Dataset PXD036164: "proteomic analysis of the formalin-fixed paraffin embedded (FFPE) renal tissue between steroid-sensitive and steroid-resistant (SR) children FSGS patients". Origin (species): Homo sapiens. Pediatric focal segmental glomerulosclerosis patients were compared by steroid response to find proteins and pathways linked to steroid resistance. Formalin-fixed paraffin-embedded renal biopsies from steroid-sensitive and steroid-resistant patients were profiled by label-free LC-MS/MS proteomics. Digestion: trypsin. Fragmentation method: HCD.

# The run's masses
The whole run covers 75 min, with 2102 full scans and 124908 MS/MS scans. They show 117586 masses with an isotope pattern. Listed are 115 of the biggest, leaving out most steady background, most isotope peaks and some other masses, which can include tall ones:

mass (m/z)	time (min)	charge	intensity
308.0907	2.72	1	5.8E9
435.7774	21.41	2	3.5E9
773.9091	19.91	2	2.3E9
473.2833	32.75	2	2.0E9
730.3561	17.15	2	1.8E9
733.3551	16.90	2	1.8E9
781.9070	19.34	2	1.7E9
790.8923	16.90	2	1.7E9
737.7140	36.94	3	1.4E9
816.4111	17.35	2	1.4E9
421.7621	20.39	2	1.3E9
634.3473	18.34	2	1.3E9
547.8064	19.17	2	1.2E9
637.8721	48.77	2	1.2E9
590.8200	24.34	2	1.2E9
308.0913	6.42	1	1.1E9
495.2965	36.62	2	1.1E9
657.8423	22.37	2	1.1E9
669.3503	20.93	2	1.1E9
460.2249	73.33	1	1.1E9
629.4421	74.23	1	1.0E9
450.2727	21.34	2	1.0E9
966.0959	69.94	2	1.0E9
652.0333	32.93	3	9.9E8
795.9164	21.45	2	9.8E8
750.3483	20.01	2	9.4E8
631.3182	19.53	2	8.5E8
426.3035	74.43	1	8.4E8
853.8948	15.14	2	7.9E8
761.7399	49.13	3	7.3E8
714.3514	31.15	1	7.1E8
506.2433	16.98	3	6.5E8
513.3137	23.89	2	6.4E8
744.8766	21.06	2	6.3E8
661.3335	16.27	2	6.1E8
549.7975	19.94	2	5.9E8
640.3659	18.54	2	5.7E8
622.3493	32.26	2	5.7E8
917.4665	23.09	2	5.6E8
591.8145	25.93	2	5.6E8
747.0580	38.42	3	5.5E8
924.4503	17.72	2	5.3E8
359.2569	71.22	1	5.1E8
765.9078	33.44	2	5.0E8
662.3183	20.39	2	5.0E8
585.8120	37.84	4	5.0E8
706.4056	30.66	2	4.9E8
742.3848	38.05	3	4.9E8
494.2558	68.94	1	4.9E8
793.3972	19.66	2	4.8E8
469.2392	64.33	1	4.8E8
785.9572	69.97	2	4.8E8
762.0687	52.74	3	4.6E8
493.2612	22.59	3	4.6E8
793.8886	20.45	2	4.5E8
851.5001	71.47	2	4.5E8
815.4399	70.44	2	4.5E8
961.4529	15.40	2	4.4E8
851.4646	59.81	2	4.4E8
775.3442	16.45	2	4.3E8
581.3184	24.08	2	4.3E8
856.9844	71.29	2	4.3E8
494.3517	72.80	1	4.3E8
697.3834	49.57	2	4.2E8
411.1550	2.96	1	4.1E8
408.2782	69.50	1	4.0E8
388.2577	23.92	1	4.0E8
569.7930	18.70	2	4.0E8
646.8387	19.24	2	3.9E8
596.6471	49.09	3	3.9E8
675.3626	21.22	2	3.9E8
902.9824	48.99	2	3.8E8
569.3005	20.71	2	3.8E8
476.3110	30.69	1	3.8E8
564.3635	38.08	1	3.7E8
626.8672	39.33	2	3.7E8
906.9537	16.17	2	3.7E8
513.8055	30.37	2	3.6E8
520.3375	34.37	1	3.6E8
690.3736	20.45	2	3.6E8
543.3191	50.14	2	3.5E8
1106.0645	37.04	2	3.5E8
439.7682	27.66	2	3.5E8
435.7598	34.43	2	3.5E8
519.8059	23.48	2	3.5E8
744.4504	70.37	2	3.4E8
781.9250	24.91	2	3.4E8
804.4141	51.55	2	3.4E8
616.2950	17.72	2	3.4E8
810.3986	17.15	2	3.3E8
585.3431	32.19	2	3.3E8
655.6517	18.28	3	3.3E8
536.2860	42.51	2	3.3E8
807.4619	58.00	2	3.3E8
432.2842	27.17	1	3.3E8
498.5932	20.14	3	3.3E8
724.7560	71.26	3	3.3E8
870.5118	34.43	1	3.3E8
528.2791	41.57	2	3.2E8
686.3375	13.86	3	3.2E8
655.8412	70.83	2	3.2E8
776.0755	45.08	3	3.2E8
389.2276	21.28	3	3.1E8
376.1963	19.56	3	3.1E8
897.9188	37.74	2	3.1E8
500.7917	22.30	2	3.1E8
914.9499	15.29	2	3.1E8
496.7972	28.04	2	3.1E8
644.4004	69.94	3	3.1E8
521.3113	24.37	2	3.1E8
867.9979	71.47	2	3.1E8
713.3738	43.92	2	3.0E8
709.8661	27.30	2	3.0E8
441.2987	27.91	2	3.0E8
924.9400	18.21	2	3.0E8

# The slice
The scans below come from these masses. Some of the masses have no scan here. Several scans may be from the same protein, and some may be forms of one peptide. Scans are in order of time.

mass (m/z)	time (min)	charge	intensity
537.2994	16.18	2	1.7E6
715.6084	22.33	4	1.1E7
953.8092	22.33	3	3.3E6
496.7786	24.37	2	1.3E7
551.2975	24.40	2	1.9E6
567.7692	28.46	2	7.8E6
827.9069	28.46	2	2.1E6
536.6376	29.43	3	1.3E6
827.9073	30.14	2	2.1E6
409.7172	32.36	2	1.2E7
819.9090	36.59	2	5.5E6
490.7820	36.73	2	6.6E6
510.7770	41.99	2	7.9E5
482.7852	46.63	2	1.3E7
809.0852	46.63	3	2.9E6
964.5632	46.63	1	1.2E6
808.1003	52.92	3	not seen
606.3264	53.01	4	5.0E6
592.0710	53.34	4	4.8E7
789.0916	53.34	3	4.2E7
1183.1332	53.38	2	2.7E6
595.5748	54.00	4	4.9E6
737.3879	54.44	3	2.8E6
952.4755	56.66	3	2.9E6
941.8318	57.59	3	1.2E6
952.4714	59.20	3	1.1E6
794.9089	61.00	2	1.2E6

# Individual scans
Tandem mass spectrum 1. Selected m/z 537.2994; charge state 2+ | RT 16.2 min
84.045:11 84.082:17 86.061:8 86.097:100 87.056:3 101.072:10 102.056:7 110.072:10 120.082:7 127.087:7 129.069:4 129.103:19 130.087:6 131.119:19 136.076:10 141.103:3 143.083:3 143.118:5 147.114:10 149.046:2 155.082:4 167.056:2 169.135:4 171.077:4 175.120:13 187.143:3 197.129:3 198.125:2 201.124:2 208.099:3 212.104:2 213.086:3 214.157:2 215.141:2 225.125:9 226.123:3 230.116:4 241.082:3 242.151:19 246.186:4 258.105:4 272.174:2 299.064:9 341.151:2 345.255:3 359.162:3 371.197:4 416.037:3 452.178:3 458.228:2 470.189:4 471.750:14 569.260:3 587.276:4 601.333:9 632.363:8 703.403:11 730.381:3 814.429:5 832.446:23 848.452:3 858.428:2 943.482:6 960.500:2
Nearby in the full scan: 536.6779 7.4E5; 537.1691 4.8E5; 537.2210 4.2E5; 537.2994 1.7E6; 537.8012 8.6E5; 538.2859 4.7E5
Candidate sequences:
- IQEAGTEVVK | 0.99
Source protein: Malate dehydrogenase, mitochondrial (MDH2, P40926)
Annotated peaks: y1 = 147.114; y2 = 246.186; y3 = 345.255; y6 = 632.363; y7 = 703.403; y8 = 832.446; y9 = 960.500; b2 = 242.151; b3 = 371.197; y1-H2O = 129.103; y1-NH3 = 130.087; y8-H2O = 814.429; y9-NH3 = 943.482; y9-H2O++ = 471.750; b2-NH3 = 225.125; a2 = 214.157; internal-AGT-H2O = 212.104; internal-AGT = 230.116; imm E-H2O = 84.045; imm K-NH3 = 84.082; imm L/I = 86.097; imm Q = 101.072; imm E = 102.056

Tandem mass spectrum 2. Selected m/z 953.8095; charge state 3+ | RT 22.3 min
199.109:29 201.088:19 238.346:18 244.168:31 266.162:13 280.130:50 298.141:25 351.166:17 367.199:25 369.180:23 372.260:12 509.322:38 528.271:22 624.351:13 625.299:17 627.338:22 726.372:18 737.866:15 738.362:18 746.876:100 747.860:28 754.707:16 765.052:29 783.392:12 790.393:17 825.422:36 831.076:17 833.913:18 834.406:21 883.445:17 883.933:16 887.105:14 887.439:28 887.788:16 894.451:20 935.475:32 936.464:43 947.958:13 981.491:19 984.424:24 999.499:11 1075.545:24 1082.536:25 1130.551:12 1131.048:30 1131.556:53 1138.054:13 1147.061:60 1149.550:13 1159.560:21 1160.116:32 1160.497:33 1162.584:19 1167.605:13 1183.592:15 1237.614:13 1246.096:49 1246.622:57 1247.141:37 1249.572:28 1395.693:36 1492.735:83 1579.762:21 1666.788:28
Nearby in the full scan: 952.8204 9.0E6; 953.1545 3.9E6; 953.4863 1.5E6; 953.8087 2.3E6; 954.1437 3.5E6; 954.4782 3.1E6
Candidate sequences:
- EAPAPTPTSLEVSSPPDTTEEVDHKPK | 0.99
Source protein: Na(+)/H(+) exchange regulatory cofactor NHE-RF3 (PDZK1, Q5T2W1)
Annotated peaks: y2 = 244.168; y3 = 372.260; y4 = 509.322; y5 = 624.351; y8 = 981.491; y9 = 1082.536; y10 = 1183.592; y12 = 1395.693; y13 = 1492.735; y13++ = 746.876; y14 = 1579.762; y14++ = 790.393; y15 = 1666.788; y15++ = 833.913; y16++ = 883.445; y17++ = 947.958; y21++ = 1147.061; y23++ = 1246.096; b2 = 201.088; b3 = 298.141; b4 = 369.180; y13-H2O++ = 737.866; y13-NH3++ = 738.362; y21-H2O++ = 1138.054; y23-NH3++ = 1237.614; b3-H2O = 280.130; b4-H2O = 351.166; b9-H2O = 834.406; internal-PT = 199.109; internal-HK = 266.162; internal-PAPT = 367.199; internal-PTSLE = 528.271; internal-PTSLEV = 627.338

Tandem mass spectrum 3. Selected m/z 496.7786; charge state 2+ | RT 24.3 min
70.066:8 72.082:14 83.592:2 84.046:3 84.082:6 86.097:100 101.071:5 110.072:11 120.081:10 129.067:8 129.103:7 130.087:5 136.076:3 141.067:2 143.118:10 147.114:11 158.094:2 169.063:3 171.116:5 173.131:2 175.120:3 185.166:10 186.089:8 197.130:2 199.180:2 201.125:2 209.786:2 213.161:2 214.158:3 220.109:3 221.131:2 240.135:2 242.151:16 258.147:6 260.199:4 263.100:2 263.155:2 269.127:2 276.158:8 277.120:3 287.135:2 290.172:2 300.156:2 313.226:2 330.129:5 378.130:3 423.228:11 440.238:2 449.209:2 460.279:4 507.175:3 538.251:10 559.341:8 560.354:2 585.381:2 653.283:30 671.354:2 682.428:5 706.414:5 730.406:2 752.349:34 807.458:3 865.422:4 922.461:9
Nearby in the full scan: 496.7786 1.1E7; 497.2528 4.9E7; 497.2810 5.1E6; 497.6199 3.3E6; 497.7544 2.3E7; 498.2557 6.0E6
Candidate sequences:
- ANTFVAELK | 0.99
Source protein: Malate dehydrogenase, mitochondrial (MDH2, P40926)
Annotated peaks: y1 = 147.114; y2 = 260.199; y4 = 460.279; y5 = 559.341; y6 = 706.414; y7 = 807.458; b2 = 186.089; b3 = 287.135; y1-H2O = 129.103; y1-NH3 = 130.087; b2-NH3 = 169.063; b3-H2O = 269.127; a2 = 158.094; internal-VAE = 300.156; imm V = 72.082; imm E-H2O = 84.046; imm K-NH3 = 84.082; imm L/I = 86.097; imm F = 120.081
Looks chimeric with: AGLVDDFEK/2 at m/z 497.25, with b2 = 129.067; b3 = 242.151; y2 = 276.158; y3 = 423.228; y4 = 538.251; y5 = 653.283; y6 = 752.349

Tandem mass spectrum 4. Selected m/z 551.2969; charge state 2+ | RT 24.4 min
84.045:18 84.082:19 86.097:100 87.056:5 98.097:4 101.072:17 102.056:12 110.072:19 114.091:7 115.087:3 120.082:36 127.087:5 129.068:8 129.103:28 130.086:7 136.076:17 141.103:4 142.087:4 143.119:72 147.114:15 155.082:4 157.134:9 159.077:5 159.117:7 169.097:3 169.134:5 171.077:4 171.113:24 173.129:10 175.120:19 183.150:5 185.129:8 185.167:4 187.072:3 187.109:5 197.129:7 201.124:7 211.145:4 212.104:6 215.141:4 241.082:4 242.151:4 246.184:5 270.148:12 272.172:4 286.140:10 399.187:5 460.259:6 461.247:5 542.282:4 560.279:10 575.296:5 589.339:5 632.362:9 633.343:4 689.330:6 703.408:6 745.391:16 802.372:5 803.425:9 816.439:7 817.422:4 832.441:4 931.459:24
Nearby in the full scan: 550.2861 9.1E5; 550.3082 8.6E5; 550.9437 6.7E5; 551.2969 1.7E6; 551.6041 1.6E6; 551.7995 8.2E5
Compared with scan 1, the neutral mass is about 28.00 Da heavier. Recurring here: that scan's y1, y2, y6, y7 and y8. Moved by the same mass: scan 1's b2 to 270.148, b3 to 399.187.
Candidate sequences:
- (+27.99)-IQEAGTEVVK | 0.70
- something unlisted | 0.30
Source protein: Malate dehydrogenase, mitochondrial (MDH2, P40926), if the peptide is right
Annotated peaks: y1 = 147.114; y2 = 246.184; y6 = 632.362; y7 = 703.408; y8 = 832.441; b1 = 142.087; b2 = 270.148; b3 = 399.187; y1-H2O = 129.103; y1-NH3 = 130.086; a1 = 114.091; a2 = 242.151; prec-H2O++ = 542.282; imm E-H2O = 84.045; imm K-NH3 = 84.082; imm L/I = 86.097; imm Q = 101.072; imm E = 102.056

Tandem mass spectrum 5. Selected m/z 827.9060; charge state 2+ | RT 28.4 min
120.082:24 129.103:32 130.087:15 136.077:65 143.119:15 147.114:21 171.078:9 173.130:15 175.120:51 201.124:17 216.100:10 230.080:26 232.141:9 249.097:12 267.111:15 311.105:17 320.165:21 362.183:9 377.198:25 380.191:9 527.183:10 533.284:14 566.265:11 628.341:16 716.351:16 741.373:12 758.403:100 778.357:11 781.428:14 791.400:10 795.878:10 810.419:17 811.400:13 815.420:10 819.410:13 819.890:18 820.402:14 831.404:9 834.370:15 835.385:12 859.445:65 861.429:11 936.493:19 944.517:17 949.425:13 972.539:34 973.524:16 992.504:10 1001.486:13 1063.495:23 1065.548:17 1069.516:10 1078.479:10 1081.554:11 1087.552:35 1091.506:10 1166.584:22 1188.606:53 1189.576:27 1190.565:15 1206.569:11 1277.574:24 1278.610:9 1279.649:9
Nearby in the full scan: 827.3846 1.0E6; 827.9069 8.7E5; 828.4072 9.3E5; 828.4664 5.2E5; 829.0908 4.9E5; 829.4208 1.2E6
Candidate sequences:
- GVYM(+15.99)TDITPQGVAMR | 0.99
Source protein: Na(+)/H(+) exchange regulatory cofactor NHE-RF3 (PDZK1, Q5T2W1) (or a close relative)
Annotated peaks: y1 = 175.120; y3 = 377.198; y5 = 533.284; y7 = 758.403; y8 = 859.445; y9 = 972.539; y10 = 1087.552; y11 = 1188.606; b3 = 320.165; b12 = 1278.610; y7-NH3 = 741.373; b7-H2O = 778.357; a2 = 129.103; internal-YM(+15.99) = 311.105; internal-YM(+15.99)TD = 527.183; imm Y = 136.077

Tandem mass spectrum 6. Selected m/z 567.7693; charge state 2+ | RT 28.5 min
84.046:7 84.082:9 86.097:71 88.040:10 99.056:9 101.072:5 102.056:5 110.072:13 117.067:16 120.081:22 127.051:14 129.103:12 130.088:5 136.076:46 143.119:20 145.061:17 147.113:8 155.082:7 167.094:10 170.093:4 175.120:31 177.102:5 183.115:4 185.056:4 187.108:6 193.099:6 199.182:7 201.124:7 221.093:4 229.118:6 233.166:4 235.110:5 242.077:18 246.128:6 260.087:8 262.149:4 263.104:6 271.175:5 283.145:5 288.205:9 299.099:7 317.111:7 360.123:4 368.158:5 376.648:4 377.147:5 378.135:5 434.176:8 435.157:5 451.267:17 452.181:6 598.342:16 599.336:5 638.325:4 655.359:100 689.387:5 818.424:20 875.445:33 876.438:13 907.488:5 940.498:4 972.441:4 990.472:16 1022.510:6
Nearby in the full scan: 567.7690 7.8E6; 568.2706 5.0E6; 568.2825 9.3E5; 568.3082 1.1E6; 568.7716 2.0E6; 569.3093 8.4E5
Candidate sequences:
- GSN(+0.98)GYGFYLR | 0.99
Source protein: Na(+)/H(+) exchange regulatory cofactor NHE-RF3 (PDZK1, Q5T2W1) (or a close relative)
Annotated peaks: y1 = 175.120; y2 = 288.205; y3 = 451.267; y4 = 598.342; y5 = 655.359; y6 = 818.424; y7 = 875.445; y8 = 990.472; b2 = 145.061; b3 = 260.087; b4 = 317.111; y2-NH3 = 271.175; b2-H2O = 127.051; b3-H2O = 242.077; b4-H2O = 299.099; a2 = 117.067; internal-GY-CO = 193.099; internal-GY = 221.093; imm L/I = 86.097; imm F = 120.081; imm Y = 136.076

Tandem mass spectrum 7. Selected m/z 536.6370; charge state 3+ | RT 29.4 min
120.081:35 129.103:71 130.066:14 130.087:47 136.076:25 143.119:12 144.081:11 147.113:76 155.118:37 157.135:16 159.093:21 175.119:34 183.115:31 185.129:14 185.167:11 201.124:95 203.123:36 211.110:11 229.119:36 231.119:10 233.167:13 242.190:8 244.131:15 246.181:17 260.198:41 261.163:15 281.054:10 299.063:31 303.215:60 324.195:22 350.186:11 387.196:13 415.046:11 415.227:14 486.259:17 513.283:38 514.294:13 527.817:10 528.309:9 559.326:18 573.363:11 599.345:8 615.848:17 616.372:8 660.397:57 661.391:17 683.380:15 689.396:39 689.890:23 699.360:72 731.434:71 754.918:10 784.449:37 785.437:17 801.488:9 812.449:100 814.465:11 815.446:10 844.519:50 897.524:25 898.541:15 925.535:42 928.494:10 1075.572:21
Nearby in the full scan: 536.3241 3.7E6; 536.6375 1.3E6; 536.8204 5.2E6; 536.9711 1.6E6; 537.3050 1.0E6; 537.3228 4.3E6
Candidate sequences: unassigned

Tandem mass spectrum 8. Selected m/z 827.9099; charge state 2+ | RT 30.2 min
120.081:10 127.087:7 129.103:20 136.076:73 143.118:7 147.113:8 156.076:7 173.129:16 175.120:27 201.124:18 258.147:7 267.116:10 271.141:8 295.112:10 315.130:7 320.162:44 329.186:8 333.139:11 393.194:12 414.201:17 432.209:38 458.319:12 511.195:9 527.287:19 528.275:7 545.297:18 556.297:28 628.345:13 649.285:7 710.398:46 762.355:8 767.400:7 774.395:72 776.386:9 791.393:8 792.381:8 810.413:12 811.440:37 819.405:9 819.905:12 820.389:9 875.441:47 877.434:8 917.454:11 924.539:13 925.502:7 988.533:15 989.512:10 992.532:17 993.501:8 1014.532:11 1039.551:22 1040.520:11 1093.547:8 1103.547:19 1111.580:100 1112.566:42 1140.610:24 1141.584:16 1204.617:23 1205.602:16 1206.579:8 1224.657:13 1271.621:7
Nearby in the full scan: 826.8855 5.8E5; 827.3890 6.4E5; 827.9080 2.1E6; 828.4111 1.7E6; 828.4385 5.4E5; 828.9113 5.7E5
Candidate sequences:
- GVYMTDITPQGVAM(+15.99)R | 0.99
Source protein: Na(+)/H(+) exchange regulatory cofactor NHE-RF3 (PDZK1, Q5T2W1) (or a close relative)
Annotated peaks: y1 = 175.120; y3 = 393.194; y7 = 774.395; y8 = 875.441; y9 = 988.533; y10 = 1103.547; y11 = 1204.617; b3 = 320.162; y7-CH4SO = 710.398; y11-CH4SO = 1140.610; b7-H2O = 762.355; a2 = 129.103; imm Y = 136.076

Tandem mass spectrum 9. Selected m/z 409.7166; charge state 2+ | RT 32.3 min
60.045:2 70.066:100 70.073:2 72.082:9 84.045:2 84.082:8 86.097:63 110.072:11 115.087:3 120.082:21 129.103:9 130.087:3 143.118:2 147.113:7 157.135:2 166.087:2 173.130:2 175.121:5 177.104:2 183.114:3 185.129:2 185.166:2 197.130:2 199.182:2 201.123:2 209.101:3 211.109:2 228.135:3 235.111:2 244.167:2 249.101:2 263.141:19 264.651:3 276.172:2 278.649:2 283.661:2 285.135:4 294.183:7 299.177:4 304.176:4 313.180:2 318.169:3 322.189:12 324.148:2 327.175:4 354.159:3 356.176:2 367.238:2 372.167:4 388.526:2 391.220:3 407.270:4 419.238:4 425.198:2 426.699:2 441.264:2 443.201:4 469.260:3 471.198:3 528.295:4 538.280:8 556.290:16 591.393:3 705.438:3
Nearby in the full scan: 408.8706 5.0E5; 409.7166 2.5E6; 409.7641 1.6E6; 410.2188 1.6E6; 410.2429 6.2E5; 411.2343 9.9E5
Candidate sequences:
- LAHFSPF | 0.90
Source protein: Na(+)/H(+) exchange regulatory cofactor NHE-RF3 (PDZK1, Q5T2W1) (or a close relative)
Annotated peaks: y1 = 166.087; y2 = 263.141; b2 = 185.129; b3 = 322.189; b4 = 469.260; b5 = 556.290; b5++ = 278.649; b6++ = 327.175; b3-H2O = 304.176; b5-H2O = 538.280; b6-H2O++ = 318.169; a2 = 157.135; a4 = 441.264; a5 = 528.295; internal-FS = 235.111; internal-HF = 285.135; internal-HFS-H2O = 354.159; internal-AHF = 356.176; internal-HFS = 372.167; imm S = 60.045; imm P = 70.066; imm L/I = 86.097; imm H = 110.072; imm F = 120.082

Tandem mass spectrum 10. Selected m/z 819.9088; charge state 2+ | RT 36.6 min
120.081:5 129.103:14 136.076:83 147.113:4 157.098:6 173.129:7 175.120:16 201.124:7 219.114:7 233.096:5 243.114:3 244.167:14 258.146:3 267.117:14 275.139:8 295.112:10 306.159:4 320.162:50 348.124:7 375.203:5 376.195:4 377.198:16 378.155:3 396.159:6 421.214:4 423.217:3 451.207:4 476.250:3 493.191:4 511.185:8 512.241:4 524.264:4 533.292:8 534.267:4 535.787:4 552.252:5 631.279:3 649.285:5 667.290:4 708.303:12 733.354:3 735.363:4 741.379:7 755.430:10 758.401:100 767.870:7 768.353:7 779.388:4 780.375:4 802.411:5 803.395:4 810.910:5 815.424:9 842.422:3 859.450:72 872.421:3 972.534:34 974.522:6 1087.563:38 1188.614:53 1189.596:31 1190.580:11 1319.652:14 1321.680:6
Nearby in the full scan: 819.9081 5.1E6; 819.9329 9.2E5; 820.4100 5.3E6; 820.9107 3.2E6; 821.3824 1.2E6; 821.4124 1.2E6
Relative to scan 5, the neutral mass is about 15.99 Da lighter. Recurring here: that scan's y1, y3, y5, y7, y8, y9, y10 and y11.
Candidate sequences:
- GVYMTDITPQGVAMR | 0.99
Source protein: Na(+)/H(+) exchange regulatory cofactor NHE-RF3 (PDZK1, Q5T2W1) (or a close relative)
Annotated peaks: y1 = 175.120; y2 = 306.159; y3 = 377.198; y5 = 533.292; y7 = 758.401; y8 = 859.450; y9 = 972.534; y10 = 1087.563; y11 = 1188.614; y12 = 1319.652; b2 = 157.098; b3 = 320.162; b4 = 451.207; b5 = 552.252; y7-NH3 = 741.379; y8-NH3 = 842.422; y13-NH3++ = 733.354; a2 = 129.103; prec-H2O++ = 810.910; internal-MT = 233.096; internal-YM-CO = 267.117; internal-YM = 295.112; internal-MTD = 348.124; internal-YMT = 396.159; internal-YMTD = 511.185; imm Y = 136.076

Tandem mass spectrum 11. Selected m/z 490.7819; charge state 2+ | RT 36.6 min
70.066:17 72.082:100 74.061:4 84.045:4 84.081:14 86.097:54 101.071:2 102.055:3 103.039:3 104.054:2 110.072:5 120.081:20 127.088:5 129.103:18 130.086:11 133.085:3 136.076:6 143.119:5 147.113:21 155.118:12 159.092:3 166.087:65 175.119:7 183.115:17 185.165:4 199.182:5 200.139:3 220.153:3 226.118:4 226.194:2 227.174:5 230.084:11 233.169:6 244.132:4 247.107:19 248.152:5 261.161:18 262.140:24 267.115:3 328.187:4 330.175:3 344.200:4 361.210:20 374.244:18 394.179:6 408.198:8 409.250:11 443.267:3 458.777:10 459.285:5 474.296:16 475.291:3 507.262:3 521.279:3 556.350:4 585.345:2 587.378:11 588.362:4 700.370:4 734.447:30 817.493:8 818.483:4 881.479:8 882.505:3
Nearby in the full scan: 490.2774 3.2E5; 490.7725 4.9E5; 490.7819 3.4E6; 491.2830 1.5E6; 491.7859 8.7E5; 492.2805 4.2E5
Candidate sequences:
- VM(+15.99)FLLVDK | 0.99
Source protein: Na(+)/H(+) exchange regulatory cofactor NHE-RF3 (PDZK1, Q5T2W1) (or a close relative)
Annotated peaks: y1 = 147.113; y2 = 262.140; y3 = 361.210; y4 = 474.296; y5 = 587.378; y6 = 734.447; y7 = 881.479; b2 = 247.107; b3 = 394.179; b4 = 507.262; y1-H2O = 129.103; y1-NH3 = 130.086; y2-H2O = 244.132; b2-CH4SO = 183.115; b4-CH4SO = 443.267; b5-CH4SO = 556.350; prec-CH4SO++ = 458.777; internal-LL-CO = 199.182; internal-LL = 227.174; internal-FL = 261.161; internal-LVD = 328.187; internal-FLL = 374.244; internal-M(+15.99)FL = 408.198; internal-M(+15.99)FLL = 521.279; imm V = 72.082; imm K-NH3 = 84.081; imm L/I = 86.097; imm M = 104.054; imm F = 120.081

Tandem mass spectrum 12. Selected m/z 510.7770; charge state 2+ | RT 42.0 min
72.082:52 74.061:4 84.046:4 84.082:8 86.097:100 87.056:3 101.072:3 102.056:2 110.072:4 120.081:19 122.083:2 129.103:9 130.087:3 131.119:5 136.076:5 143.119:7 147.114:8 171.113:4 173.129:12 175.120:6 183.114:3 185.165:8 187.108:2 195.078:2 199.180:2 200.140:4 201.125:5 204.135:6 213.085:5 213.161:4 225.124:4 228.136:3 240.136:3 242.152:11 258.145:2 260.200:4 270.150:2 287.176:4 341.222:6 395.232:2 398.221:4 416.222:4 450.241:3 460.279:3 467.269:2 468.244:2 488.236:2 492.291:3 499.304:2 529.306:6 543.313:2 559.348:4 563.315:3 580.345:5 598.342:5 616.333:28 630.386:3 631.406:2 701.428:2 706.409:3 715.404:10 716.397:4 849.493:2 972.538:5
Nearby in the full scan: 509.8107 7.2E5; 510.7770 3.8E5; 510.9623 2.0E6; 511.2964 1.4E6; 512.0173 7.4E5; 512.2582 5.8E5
Relative to scan 3, the neutral mass is about 28.00 Da heavier. The peaks in common include that scan's y1, y2, y4 and y5.
Candidate sequences:
- (+27.99)-ANTFVAELK | 0.65
- something unlisted | 0.35
Source protein: Malate dehydrogenase, mitochondrial (MDH2, P40926), if the peptide is right
Annotated peaks: y1 = 147.114; y2 = 260.200; y4 = 460.279; y5 = 559.348; y1-H2O = 129.103; y1-NH3 = 130.087; y7-H2O++ = 395.232; internal-VA-CO = 143.119; internal-VA = 171.113; imm V = 72.082; imm T = 74.061; imm E-H2O = 84.046; imm K-NH3 = 84.082; imm L/I = 86.097; imm N = 87.056; imm E = 102.056; imm F = 120.081

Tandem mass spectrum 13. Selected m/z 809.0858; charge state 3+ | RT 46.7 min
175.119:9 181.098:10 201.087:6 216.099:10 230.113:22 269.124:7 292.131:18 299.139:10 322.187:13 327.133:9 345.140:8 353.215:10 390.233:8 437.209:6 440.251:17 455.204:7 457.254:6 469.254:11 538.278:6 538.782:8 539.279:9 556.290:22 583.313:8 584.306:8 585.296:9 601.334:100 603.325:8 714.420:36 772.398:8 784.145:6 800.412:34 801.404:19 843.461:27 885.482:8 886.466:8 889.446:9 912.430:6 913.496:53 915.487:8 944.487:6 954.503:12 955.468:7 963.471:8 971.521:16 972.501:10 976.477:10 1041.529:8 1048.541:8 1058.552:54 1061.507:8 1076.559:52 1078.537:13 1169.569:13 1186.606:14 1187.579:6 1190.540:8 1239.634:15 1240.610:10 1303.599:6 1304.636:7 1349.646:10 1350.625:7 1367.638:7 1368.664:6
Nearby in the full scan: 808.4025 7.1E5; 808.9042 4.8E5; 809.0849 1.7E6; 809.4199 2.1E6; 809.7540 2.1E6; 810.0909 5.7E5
Against scan 9, the neutral mass is about 1606.82 Da heavier. The peaks in common include scan 9's b3, b4 and b5.
Candidate sequences:
- LAHFSPFLYYQSQELPNGSVK | 0.99
Source protein: Na(+)/H(+) exchange regulatory cofactor NHE-RF3 (PDZK1, Q5T2W1) (or a close relative)
Annotated peaks: y4 = 390.233; y6 = 601.334; y7 = 714.420; y8 = 843.461; y9 = 971.521; y10 = 1058.552; y11 = 1186.606; y12 = 1349.646; b3 = 322.187; b4 = 469.254; b5 = 556.290; b7 = 800.412; b8 = 913.496; b8++ = 457.254; b9 = 1076.559; b9++ = 538.782; b10 = 1239.634; y6-H2O = 583.313; y6-NH3 = 584.306; y9-NH3 = 954.503; y10-NH3 = 1041.529; y11-NH3 = 1169.569; y11-NH3++ = 585.296; b5-H2O = 538.278; internal-QS = 216.099; internal-PNG = 269.124; internal-YQ = 292.131; internal-YY-CO = 299.139; internal-YY = 327.133; internal-SQE = 345.140; b9++ M+1 = 539.279

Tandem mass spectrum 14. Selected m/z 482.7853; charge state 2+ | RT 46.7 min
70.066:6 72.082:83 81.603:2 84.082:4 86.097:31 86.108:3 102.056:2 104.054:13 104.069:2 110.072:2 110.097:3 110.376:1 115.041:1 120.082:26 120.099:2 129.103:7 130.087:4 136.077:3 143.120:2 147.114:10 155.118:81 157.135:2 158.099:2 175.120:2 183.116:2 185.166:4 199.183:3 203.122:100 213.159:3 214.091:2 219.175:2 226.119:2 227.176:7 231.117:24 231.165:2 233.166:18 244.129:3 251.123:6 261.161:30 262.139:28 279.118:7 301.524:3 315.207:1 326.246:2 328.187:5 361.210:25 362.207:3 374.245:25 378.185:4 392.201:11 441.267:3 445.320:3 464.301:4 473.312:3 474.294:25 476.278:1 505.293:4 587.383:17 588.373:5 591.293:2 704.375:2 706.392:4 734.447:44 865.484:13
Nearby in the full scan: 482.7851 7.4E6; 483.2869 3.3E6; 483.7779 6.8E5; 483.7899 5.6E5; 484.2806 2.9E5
Against scan 11, the neutral mass is about 15.99 Da lighter. Shared peaks include that scan's y1, y2, y3, y4, y5 and y6. Moved by the same mass: scan 11's b2 to 231.117, b3 to 378.185, y7 to 865.484.
Candidate sequences:
- VMFLLVDK | 0.99
Source protein: Na(+)/H(+) exchange regulatory cofactor NHE-RF3 (PDZK1, Q5T2W1) (or a close relative)
Annotated peaks: y1 = 147.114; y2 = 262.139; y3 = 361.210; y4 = 474.294; y5 = 587.383; y6 = 734.447; y7 = 865.484; b2 = 231.117; b3 = 378.185; y1-H2O = 129.103; y1-NH3 = 130.087; y2-H2O = 244.129; a2 = 203.122; internal-LV-CO = 185.166; internal-LL-CO = 199.183; internal-LV = 213.159; internal-LL = 227.176; internal-FL-CO = 233.166; internal-MF-CO = 251.123; internal-FL = 261.161; internal-MF = 279.118; internal-LLV = 326.246; internal-LVD = 328.187; internal-FLL = 374.245; internal-MFL = 392.201; internal-FLLV = 473.312; imm V = 72.082; imm K-NH3 = 84.082; imm L/I = 86.097; imm M = 104.054; imm F = 120.082

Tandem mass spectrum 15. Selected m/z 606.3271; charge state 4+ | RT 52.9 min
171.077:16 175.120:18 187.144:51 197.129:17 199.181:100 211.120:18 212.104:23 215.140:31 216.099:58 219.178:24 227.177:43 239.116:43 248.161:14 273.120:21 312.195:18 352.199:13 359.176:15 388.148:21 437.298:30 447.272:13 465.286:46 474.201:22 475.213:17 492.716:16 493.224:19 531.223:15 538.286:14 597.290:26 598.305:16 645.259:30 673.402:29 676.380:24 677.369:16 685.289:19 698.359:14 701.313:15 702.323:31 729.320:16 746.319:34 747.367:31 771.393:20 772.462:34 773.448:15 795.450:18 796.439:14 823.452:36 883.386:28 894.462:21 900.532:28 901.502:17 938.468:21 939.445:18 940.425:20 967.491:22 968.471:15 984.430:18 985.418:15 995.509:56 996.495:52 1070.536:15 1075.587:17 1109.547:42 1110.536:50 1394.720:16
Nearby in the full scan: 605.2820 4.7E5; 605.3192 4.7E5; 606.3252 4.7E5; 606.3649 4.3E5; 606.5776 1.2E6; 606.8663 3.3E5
Candidate sequences:
- LTLYDIAHTPGVAADLSH(+57.02)IETK | 0.35
- something unlisted | 0.65
Source protein: Malate dehydrogenase, mitochondrial (MDH2, P40926), if the peptide is right
Annotated peaks: y2 = 248.161; y6 = 771.393; y9 = 1070.536; y13 = 1394.720; b2 = 215.140; b2-H2O = 197.129; a2 = 187.144

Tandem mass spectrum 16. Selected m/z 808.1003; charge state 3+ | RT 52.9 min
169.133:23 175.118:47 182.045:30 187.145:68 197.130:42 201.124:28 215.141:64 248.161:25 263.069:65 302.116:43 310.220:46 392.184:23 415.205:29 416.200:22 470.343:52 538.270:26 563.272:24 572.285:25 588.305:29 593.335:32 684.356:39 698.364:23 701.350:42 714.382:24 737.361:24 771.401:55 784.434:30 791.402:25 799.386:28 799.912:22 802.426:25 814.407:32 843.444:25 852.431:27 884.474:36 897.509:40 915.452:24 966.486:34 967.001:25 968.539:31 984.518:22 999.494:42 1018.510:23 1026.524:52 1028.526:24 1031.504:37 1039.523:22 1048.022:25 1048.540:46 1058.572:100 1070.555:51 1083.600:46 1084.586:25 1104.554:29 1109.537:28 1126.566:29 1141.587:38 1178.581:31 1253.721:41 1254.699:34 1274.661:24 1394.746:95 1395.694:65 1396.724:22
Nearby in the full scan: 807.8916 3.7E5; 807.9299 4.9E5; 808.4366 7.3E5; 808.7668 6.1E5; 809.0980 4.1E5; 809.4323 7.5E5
Candidate sequences:
- LTLYDIAHTPGVAADLSH(+57.02)IETK | 0.65
- LTLYDIAHTPGVAADLSHIE(+57.02)TK | 0.05
- something unlisted | 0.30
Source protein: Malate dehydrogenase, mitochondrial (MDH2, P40926), if the peptide is right
Annotated peaks (first sequence): y2 = 248.161; y5 = 684.356; y6 = 771.401; y7 = 884.474; y8 = 999.494; y9 = 1070.555; y10 = 1141.587; y13 = 1394.746; y16++ = 852.431; y18++ = 966.486; y19++ = 1048.022; y20++ = 1104.554; b2 = 215.141; b9 = 1028.526; b18++ = 967.001; y16-H2O++ = 843.444; y19-NH3++ = 1039.523; b2-H2O = 197.130; b5-H2O = 588.305; a2 = 187.145; prec-NH3+++ = 802.426

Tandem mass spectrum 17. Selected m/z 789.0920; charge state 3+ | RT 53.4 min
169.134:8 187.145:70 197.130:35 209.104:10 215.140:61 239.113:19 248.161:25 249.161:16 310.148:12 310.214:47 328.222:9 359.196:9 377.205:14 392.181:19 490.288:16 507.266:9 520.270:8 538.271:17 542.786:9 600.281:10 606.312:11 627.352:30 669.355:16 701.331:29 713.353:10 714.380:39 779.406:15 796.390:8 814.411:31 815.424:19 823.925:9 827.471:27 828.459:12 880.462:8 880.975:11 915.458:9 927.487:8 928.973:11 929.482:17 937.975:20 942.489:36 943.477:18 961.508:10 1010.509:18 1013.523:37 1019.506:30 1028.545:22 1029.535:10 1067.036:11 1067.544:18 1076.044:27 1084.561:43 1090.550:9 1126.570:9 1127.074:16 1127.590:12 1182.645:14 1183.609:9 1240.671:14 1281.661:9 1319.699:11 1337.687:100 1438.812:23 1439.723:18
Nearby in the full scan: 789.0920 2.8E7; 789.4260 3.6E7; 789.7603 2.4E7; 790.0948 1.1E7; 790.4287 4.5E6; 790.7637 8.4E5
Candidate sequences:
- LTLYDIAHTPGVAADLSHIETK | 0.99
Source protein: Malate dehydrogenase, mitochondrial (MDH2, P40926)
Annotated peaks: y2 = 248.161; y3 = 377.205; y4 = 490.288; y5 = 627.352; y6 = 714.380; y7 = 827.471; y8 = 942.489; y9 = 1013.523; y9++ = 507.266; y10 = 1084.561; y10++ = 542.786; y11 = 1183.609; y12 = 1240.671; y13 = 1337.687; y13++ = 669.355; y16++ = 823.925; y17++ = 880.462; y18++ = 937.975; y19++ = 1019.506; y20++ = 1076.044; y21++ = 1126.570; b2 = 215.140; b3 = 328.222; b5 = 606.312; b8 = 927.487; b9 = 1028.545; b12 = 1281.661; y3-H2O = 359.196; y10-NH3 = 1067.544; y13-H2O = 1319.699; y15-H2O++ = 779.406; y16-NH3++ = 815.424; y18-H2O++ = 928.973; y19-H2O++ = 1010.509; y20-H2O++ = 1067.036; b2-H2O = 197.130; b3-H2O = 310.214; b18-H2O++ = 929.482; a2 = 187.145; internal-AH = 209.104; internal-HT = 239.113; internal-AHT = 310.148; internal-LYD = 392.181; y21++ M+1 = 1127.074

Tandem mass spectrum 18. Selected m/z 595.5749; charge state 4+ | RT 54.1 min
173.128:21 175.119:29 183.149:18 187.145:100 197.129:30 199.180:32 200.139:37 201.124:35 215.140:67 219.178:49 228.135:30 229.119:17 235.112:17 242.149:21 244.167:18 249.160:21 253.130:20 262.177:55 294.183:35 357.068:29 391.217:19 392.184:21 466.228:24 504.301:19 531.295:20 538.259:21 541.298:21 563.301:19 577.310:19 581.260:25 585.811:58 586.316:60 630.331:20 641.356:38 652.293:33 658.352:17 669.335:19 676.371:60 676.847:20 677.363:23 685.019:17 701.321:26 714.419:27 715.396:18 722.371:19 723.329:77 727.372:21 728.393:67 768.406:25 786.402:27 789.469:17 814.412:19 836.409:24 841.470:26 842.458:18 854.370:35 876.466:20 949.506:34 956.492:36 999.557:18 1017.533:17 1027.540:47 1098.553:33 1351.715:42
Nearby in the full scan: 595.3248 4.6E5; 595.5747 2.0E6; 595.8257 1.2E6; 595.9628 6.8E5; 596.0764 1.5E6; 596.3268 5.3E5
Against scan 17, the neutral mass is about 14.02 Da heavier. Shared peaks include that scan's b2. Shifted by that mass: that scan's y2 to 262.177, y3 to 391.217, y4 to 504.301, y5 to 641.356, y6 to 728.393.
Candidate sequences:
- LTLYDIAHTPGVAADLSHIETK(+14.02) | 0.80
- LTLYDIAHTPGVAADLSHIE(+14.02)TK | 0.05
- something unlisted | 0.15
Source protein: Malate dehydrogenase, mitochondrial (MDH2, P40926)
Annotated peaks (first sequence): y2 = 262.177; y3 = 391.217; y4 = 504.301; y5 = 641.356; y6 = 728.393; y7 = 841.470; y8 = 956.492; y9 = 1027.540; y13 = 1351.715; y13++ = 676.371; y18+++ = 630.331; y20+++ = 722.371; b2 = 215.140; b10++ = 563.301; y2-H2O = 244.167; y15-H2O++ = 786.402; y19-H2O++ = 1017.533; b2-H2O = 197.129; a2 = 187.145; internal-GVA = 228.135; internal-VAA = 242.149; internal-LYD = 392.184

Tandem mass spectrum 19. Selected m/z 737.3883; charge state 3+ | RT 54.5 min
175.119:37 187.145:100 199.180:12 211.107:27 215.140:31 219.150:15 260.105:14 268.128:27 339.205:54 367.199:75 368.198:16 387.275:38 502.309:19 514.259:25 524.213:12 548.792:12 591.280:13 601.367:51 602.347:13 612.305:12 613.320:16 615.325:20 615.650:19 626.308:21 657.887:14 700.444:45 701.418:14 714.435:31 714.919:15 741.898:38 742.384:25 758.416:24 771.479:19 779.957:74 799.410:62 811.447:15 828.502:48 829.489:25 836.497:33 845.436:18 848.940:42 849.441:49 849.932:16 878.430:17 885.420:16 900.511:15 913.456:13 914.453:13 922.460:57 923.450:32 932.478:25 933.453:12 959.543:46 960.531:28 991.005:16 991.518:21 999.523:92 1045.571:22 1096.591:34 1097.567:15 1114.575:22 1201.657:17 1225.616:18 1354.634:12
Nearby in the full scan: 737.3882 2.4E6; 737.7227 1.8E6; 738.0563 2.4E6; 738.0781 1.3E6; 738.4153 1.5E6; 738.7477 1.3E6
Candidate sequences:
- IN(-17.03)GVFVDKEEHMQVVDLVR | 0.70
- something unlisted | 0.30
Source protein: Na(+)/H(+) exchange regulatory cofactor NHE-RF3 (PDZK1, Q5T2W1), if the peptide is right
Annotated peaks: y1 = 175.119; y3 = 387.275; y5 = 601.367; y6 = 700.444; y7 = 828.502; y8 = 959.543; y9 = 1096.591; y9++ = 548.792; y10 = 1225.616; y10++ = 613.320; y12++ = 741.898; y13++ = 799.410; y14++ = 848.940; y15++ = 922.460; b2 = 211.107; b3 = 268.128; b4 = 367.199; b5 = 514.259; b11++ = 626.308; y15-H2O++ = 913.456; y17-H2O++ = 991.518; a4 = 339.205; internal-MQ = 260.105; y14++ M+1 = 849.441

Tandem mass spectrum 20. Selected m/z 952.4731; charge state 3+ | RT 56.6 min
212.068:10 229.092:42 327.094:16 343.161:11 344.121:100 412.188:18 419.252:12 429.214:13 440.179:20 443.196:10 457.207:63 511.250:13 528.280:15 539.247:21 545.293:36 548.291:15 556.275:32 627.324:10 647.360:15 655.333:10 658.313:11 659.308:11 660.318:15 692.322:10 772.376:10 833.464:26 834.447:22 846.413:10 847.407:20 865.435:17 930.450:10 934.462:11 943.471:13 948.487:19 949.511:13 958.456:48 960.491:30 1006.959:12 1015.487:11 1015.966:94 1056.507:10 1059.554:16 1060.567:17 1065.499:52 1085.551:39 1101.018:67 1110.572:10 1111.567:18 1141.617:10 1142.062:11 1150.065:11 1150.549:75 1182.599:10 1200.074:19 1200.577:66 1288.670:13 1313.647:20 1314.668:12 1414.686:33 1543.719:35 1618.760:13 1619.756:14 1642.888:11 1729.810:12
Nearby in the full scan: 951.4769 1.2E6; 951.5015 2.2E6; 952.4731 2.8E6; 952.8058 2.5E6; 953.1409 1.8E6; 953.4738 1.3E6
Candidate sequences:
- NNDLVVAVN(+0.98)GESVETLDHDSVVEMIR | 0.99
Source protein: Na(+)/H(+) exchange regulatory cofactor NHE-RF3 (PDZK1, Q5T2W1) (or a close relative)
Annotated peaks: y4 = 548.291; y5 = 647.360; y7 = 833.464; y8 = 948.487; y9 = 1085.551; y10 = 1200.577; y11 = 1313.647; y12 = 1414.686; y13 = 1543.719; y13++ = 772.376; y15 = 1729.810; y15++ = 865.435; y17++ = 958.456; y18++ = 1015.966; y19++ = 1065.499; y20++ = 1101.018; y21++ = 1150.549; y22++ = 1200.074; b2 = 229.092; b3 = 344.121; b4 = 457.207; b5 = 556.275; b6 = 655.333; y18-H2O++ = 1006.959; y19-H2O++ = 1056.507; y21-NH3++ = 1142.062; b2-NH3 = 212.068; b3-NH3 = 327.094; b4-NH3 = 440.179; b5-NH3 = 539.247; a5 = 528.280; internal-NDL = 343.161

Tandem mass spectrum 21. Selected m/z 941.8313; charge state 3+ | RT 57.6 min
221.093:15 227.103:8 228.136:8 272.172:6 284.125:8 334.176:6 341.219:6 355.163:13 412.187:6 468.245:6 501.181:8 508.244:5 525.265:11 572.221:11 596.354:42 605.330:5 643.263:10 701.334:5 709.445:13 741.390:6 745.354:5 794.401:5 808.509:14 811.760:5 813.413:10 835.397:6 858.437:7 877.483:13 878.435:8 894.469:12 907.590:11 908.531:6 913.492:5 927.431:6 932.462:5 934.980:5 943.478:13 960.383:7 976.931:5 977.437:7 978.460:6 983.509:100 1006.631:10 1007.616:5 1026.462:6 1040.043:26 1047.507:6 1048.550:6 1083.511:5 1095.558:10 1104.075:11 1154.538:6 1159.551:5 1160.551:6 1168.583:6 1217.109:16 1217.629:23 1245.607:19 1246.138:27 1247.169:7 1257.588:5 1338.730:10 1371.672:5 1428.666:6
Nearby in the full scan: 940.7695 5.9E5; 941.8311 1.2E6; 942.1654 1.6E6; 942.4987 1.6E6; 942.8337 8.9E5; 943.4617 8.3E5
Candidate sequences:
- GYLGPEQLPDC(+57.02)LK(+14.02)GC(+57.02)DVVVIPAGVPR | 0.85
- something unlisted | 0.15
Source protein: Malate dehydrogenase, mitochondrial (MDH2, P40926)
Annotated peaks: y2 = 272.172; y6 = 596.354; y7 = 709.445; y8 = 808.509; y9 = 907.590; y10 = 1006.631; y13 = 1338.730; y16++ = 877.483; y17++ = 934.980; y18++ = 983.509; y19++ = 1040.043; y20++ = 1104.075; b2 = 221.093; b3 = 334.176; b7 = 745.354; b8 = 858.437; y20-NH3++ = 1095.558; internal-PE = 227.103; internal-AGV = 228.136; internal-GPE = 284.125; internal-PEQ = 355.163; internal-GPEQ = 412.187; internal-PEQL = 468.245

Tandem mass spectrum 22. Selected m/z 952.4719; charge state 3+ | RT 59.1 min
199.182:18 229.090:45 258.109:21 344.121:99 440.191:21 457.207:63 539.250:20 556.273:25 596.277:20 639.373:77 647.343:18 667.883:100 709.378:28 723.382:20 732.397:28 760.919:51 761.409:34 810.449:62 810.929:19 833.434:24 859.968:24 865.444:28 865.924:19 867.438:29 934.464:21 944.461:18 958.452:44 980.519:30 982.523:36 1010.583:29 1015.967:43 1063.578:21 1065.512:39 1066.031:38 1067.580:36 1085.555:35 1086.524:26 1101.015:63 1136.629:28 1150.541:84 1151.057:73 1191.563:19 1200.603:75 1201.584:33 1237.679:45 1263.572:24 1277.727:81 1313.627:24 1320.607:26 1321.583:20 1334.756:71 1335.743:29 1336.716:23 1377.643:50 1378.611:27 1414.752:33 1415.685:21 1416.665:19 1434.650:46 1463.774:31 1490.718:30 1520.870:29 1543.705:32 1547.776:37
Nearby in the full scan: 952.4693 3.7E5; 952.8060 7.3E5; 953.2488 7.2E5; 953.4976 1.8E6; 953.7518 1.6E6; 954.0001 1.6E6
Candidate sequences:
- NNDLVVAVN(+0.98)GESVETLDHDSVVEMIR | 0.45
- something unlisted | 0.55
Source protein: Na(+)/H(+) exchange regulatory cofactor NHE-RF3 (PDZK1, Q5T2W1) (or a close relative), if the peptide is right
Annotated peaks: y5 = 647.343; y9 = 1085.555; y11 = 1313.627; y17++ = 958.452; y18++ = 1015.967; y19++ = 1065.512; y20++ = 1101.015; y21++ = 1150.541; b2 = 229.090; b3 = 344.121; b4 = 457.207; b5 = 556.273; y22-NH3++ = 1191.563; b5-NH3 = 539.250

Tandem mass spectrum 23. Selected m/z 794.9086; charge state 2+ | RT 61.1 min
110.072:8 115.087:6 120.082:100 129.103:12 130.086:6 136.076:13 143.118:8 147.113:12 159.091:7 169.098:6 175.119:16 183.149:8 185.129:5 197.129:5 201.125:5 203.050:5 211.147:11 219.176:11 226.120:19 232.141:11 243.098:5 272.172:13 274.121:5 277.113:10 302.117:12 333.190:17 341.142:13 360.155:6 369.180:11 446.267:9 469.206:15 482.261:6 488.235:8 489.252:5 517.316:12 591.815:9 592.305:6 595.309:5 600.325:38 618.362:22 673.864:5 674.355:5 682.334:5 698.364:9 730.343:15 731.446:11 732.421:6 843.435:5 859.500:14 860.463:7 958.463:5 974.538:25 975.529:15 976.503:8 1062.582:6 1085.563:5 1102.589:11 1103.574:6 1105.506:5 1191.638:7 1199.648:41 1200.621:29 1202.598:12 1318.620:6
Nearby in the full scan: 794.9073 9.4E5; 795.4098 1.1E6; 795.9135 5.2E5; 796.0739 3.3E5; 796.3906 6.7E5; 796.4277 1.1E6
Candidate sequences:
- (+27.99)-VDFPQDQLTALTGR | 0.80
- something unlisted | 0.20
Source protein: Malate dehydrogenase, mitochondrial (MDH2, P40926), if the peptide is right
Annotated peaks: y1 = 175.119; y2 = 232.141; y3 = 333.190; y4 = 446.267; y5 = 517.316; y6 = 618.362; y7 = 731.446; y8 = 859.500; y9 = 974.538; y10 = 1102.589; y11 = 1199.648; y11++ = 600.325; y12++ = 673.864; b2 = 243.098; y10-NH3 = 1085.563; y11-NH3++ = 591.815; b4-H2O = 469.206; internal-AL = 185.129; internal-PQ = 226.120; internal-DFP = 360.155; imm F = 120.082

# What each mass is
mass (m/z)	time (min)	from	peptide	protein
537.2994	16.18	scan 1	IQEAGTEVVK	MDH2
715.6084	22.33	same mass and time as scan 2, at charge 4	EAPAPTPTSLEVSSPPDTTEEVDHKPK	PDZK1
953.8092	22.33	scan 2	EAPAPTPTSLEVSSPPDTTEEVDHKPK	PDZK1
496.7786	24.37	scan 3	ANTFVAELK	MDH2
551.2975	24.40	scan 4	(+27.99)-IQEAGTEVVK (uncertain)	MDH2, if the peptide is right
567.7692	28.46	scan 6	GSN(+0.98)GYGFYLR	PDZK1 (or a close relative)
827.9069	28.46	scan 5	GVYM(+15.99)TDITPQGVAMR	PDZK1 (or a close relative)
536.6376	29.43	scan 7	not assigned	-
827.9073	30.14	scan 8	GVYMTDITPQGVAM(+15.99)R	PDZK1 (or a close relative)
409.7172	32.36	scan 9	LAHFSPF	PDZK1 (or a close relative)
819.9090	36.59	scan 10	GVYMTDITPQGVAMR	PDZK1 (or a close relative)
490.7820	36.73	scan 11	VM(+15.99)FLLVDK	PDZK1 (or a close relative)
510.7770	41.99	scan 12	(+27.99)-ANTFVAELK (uncertain)	MDH2, if the peptide is right
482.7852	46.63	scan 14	VMFLLVDK	PDZK1 (or a close relative)
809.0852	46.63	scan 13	LAHFSPFLYYQSQELPNGSVK	PDZK1 (or a close relative)
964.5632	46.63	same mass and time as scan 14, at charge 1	VMFLLVDK	PDZK1 (or a close relative)
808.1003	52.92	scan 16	LTLYDIAHTPGVAADLSH(+57.02)IETK (uncertain)	MDH2, if the peptide is right
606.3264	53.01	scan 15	LTLYDIAHTPGVAADLSH(+57.02)IETK (only a guess)	MDH2, if the peptide is right
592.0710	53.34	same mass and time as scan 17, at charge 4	LTLYDIAHTPGVAADLSHIETK	MDH2
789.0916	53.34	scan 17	LTLYDIAHTPGVAADLSHIETK	MDH2
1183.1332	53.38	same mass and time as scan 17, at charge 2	LTLYDIAHTPGVAADLSHIETK	MDH2
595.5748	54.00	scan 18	LTLYDIAHTPGVAADLSHIETK(+14.02) (site uncertain)	MDH2
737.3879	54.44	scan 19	IN(-17.03)GVFVDKEEHMQVVDLVR (uncertain)	PDZK1, if the peptide is right
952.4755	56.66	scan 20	NNDLVVAVN(+0.98)GESVETLDHDSVVEMIR	PDZK1 (or a close relative)
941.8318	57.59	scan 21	GYLGPEQLPDC(+57.02)LK(+14.02)GC(+57.02)DVVVIPAGVPR	MDH2
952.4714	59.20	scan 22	NNDLVVAVN(+0.98)GESVETLDHDSVVEMIR (only a guess)	PDZK1 (or a close relative), if the peptide is right
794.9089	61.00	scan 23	(+27.99)-VDFPQDQLTALTGR (uncertain)	MDH2, if the peptide is right

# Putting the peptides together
- Scans 1, 3, 17, 18 and 21: 4 peptides of Malate dehydrogenase, mitochondrial (MDH2, P40926). These scans cover residues 53-74, 79-104, 177-185 and 230-239 of its 338 residues. Scans 4, 12, 15, 16 and 23 may belong here too.
- Scans 2, 5, 6, 8, 9, 10, 11, 13, 14 and 20: 7 peptides of Na(+)/H(+) exchange regulatory cofactor NHE-RF3 (PDZK1, Q5T2W1). These scans cover residues 157-171, 207-214, 249-258, 284-309 and 330-377 of its 519 residues. 6 of the peptides could also come from a close relative. Scans 19 and 22 may belong here too.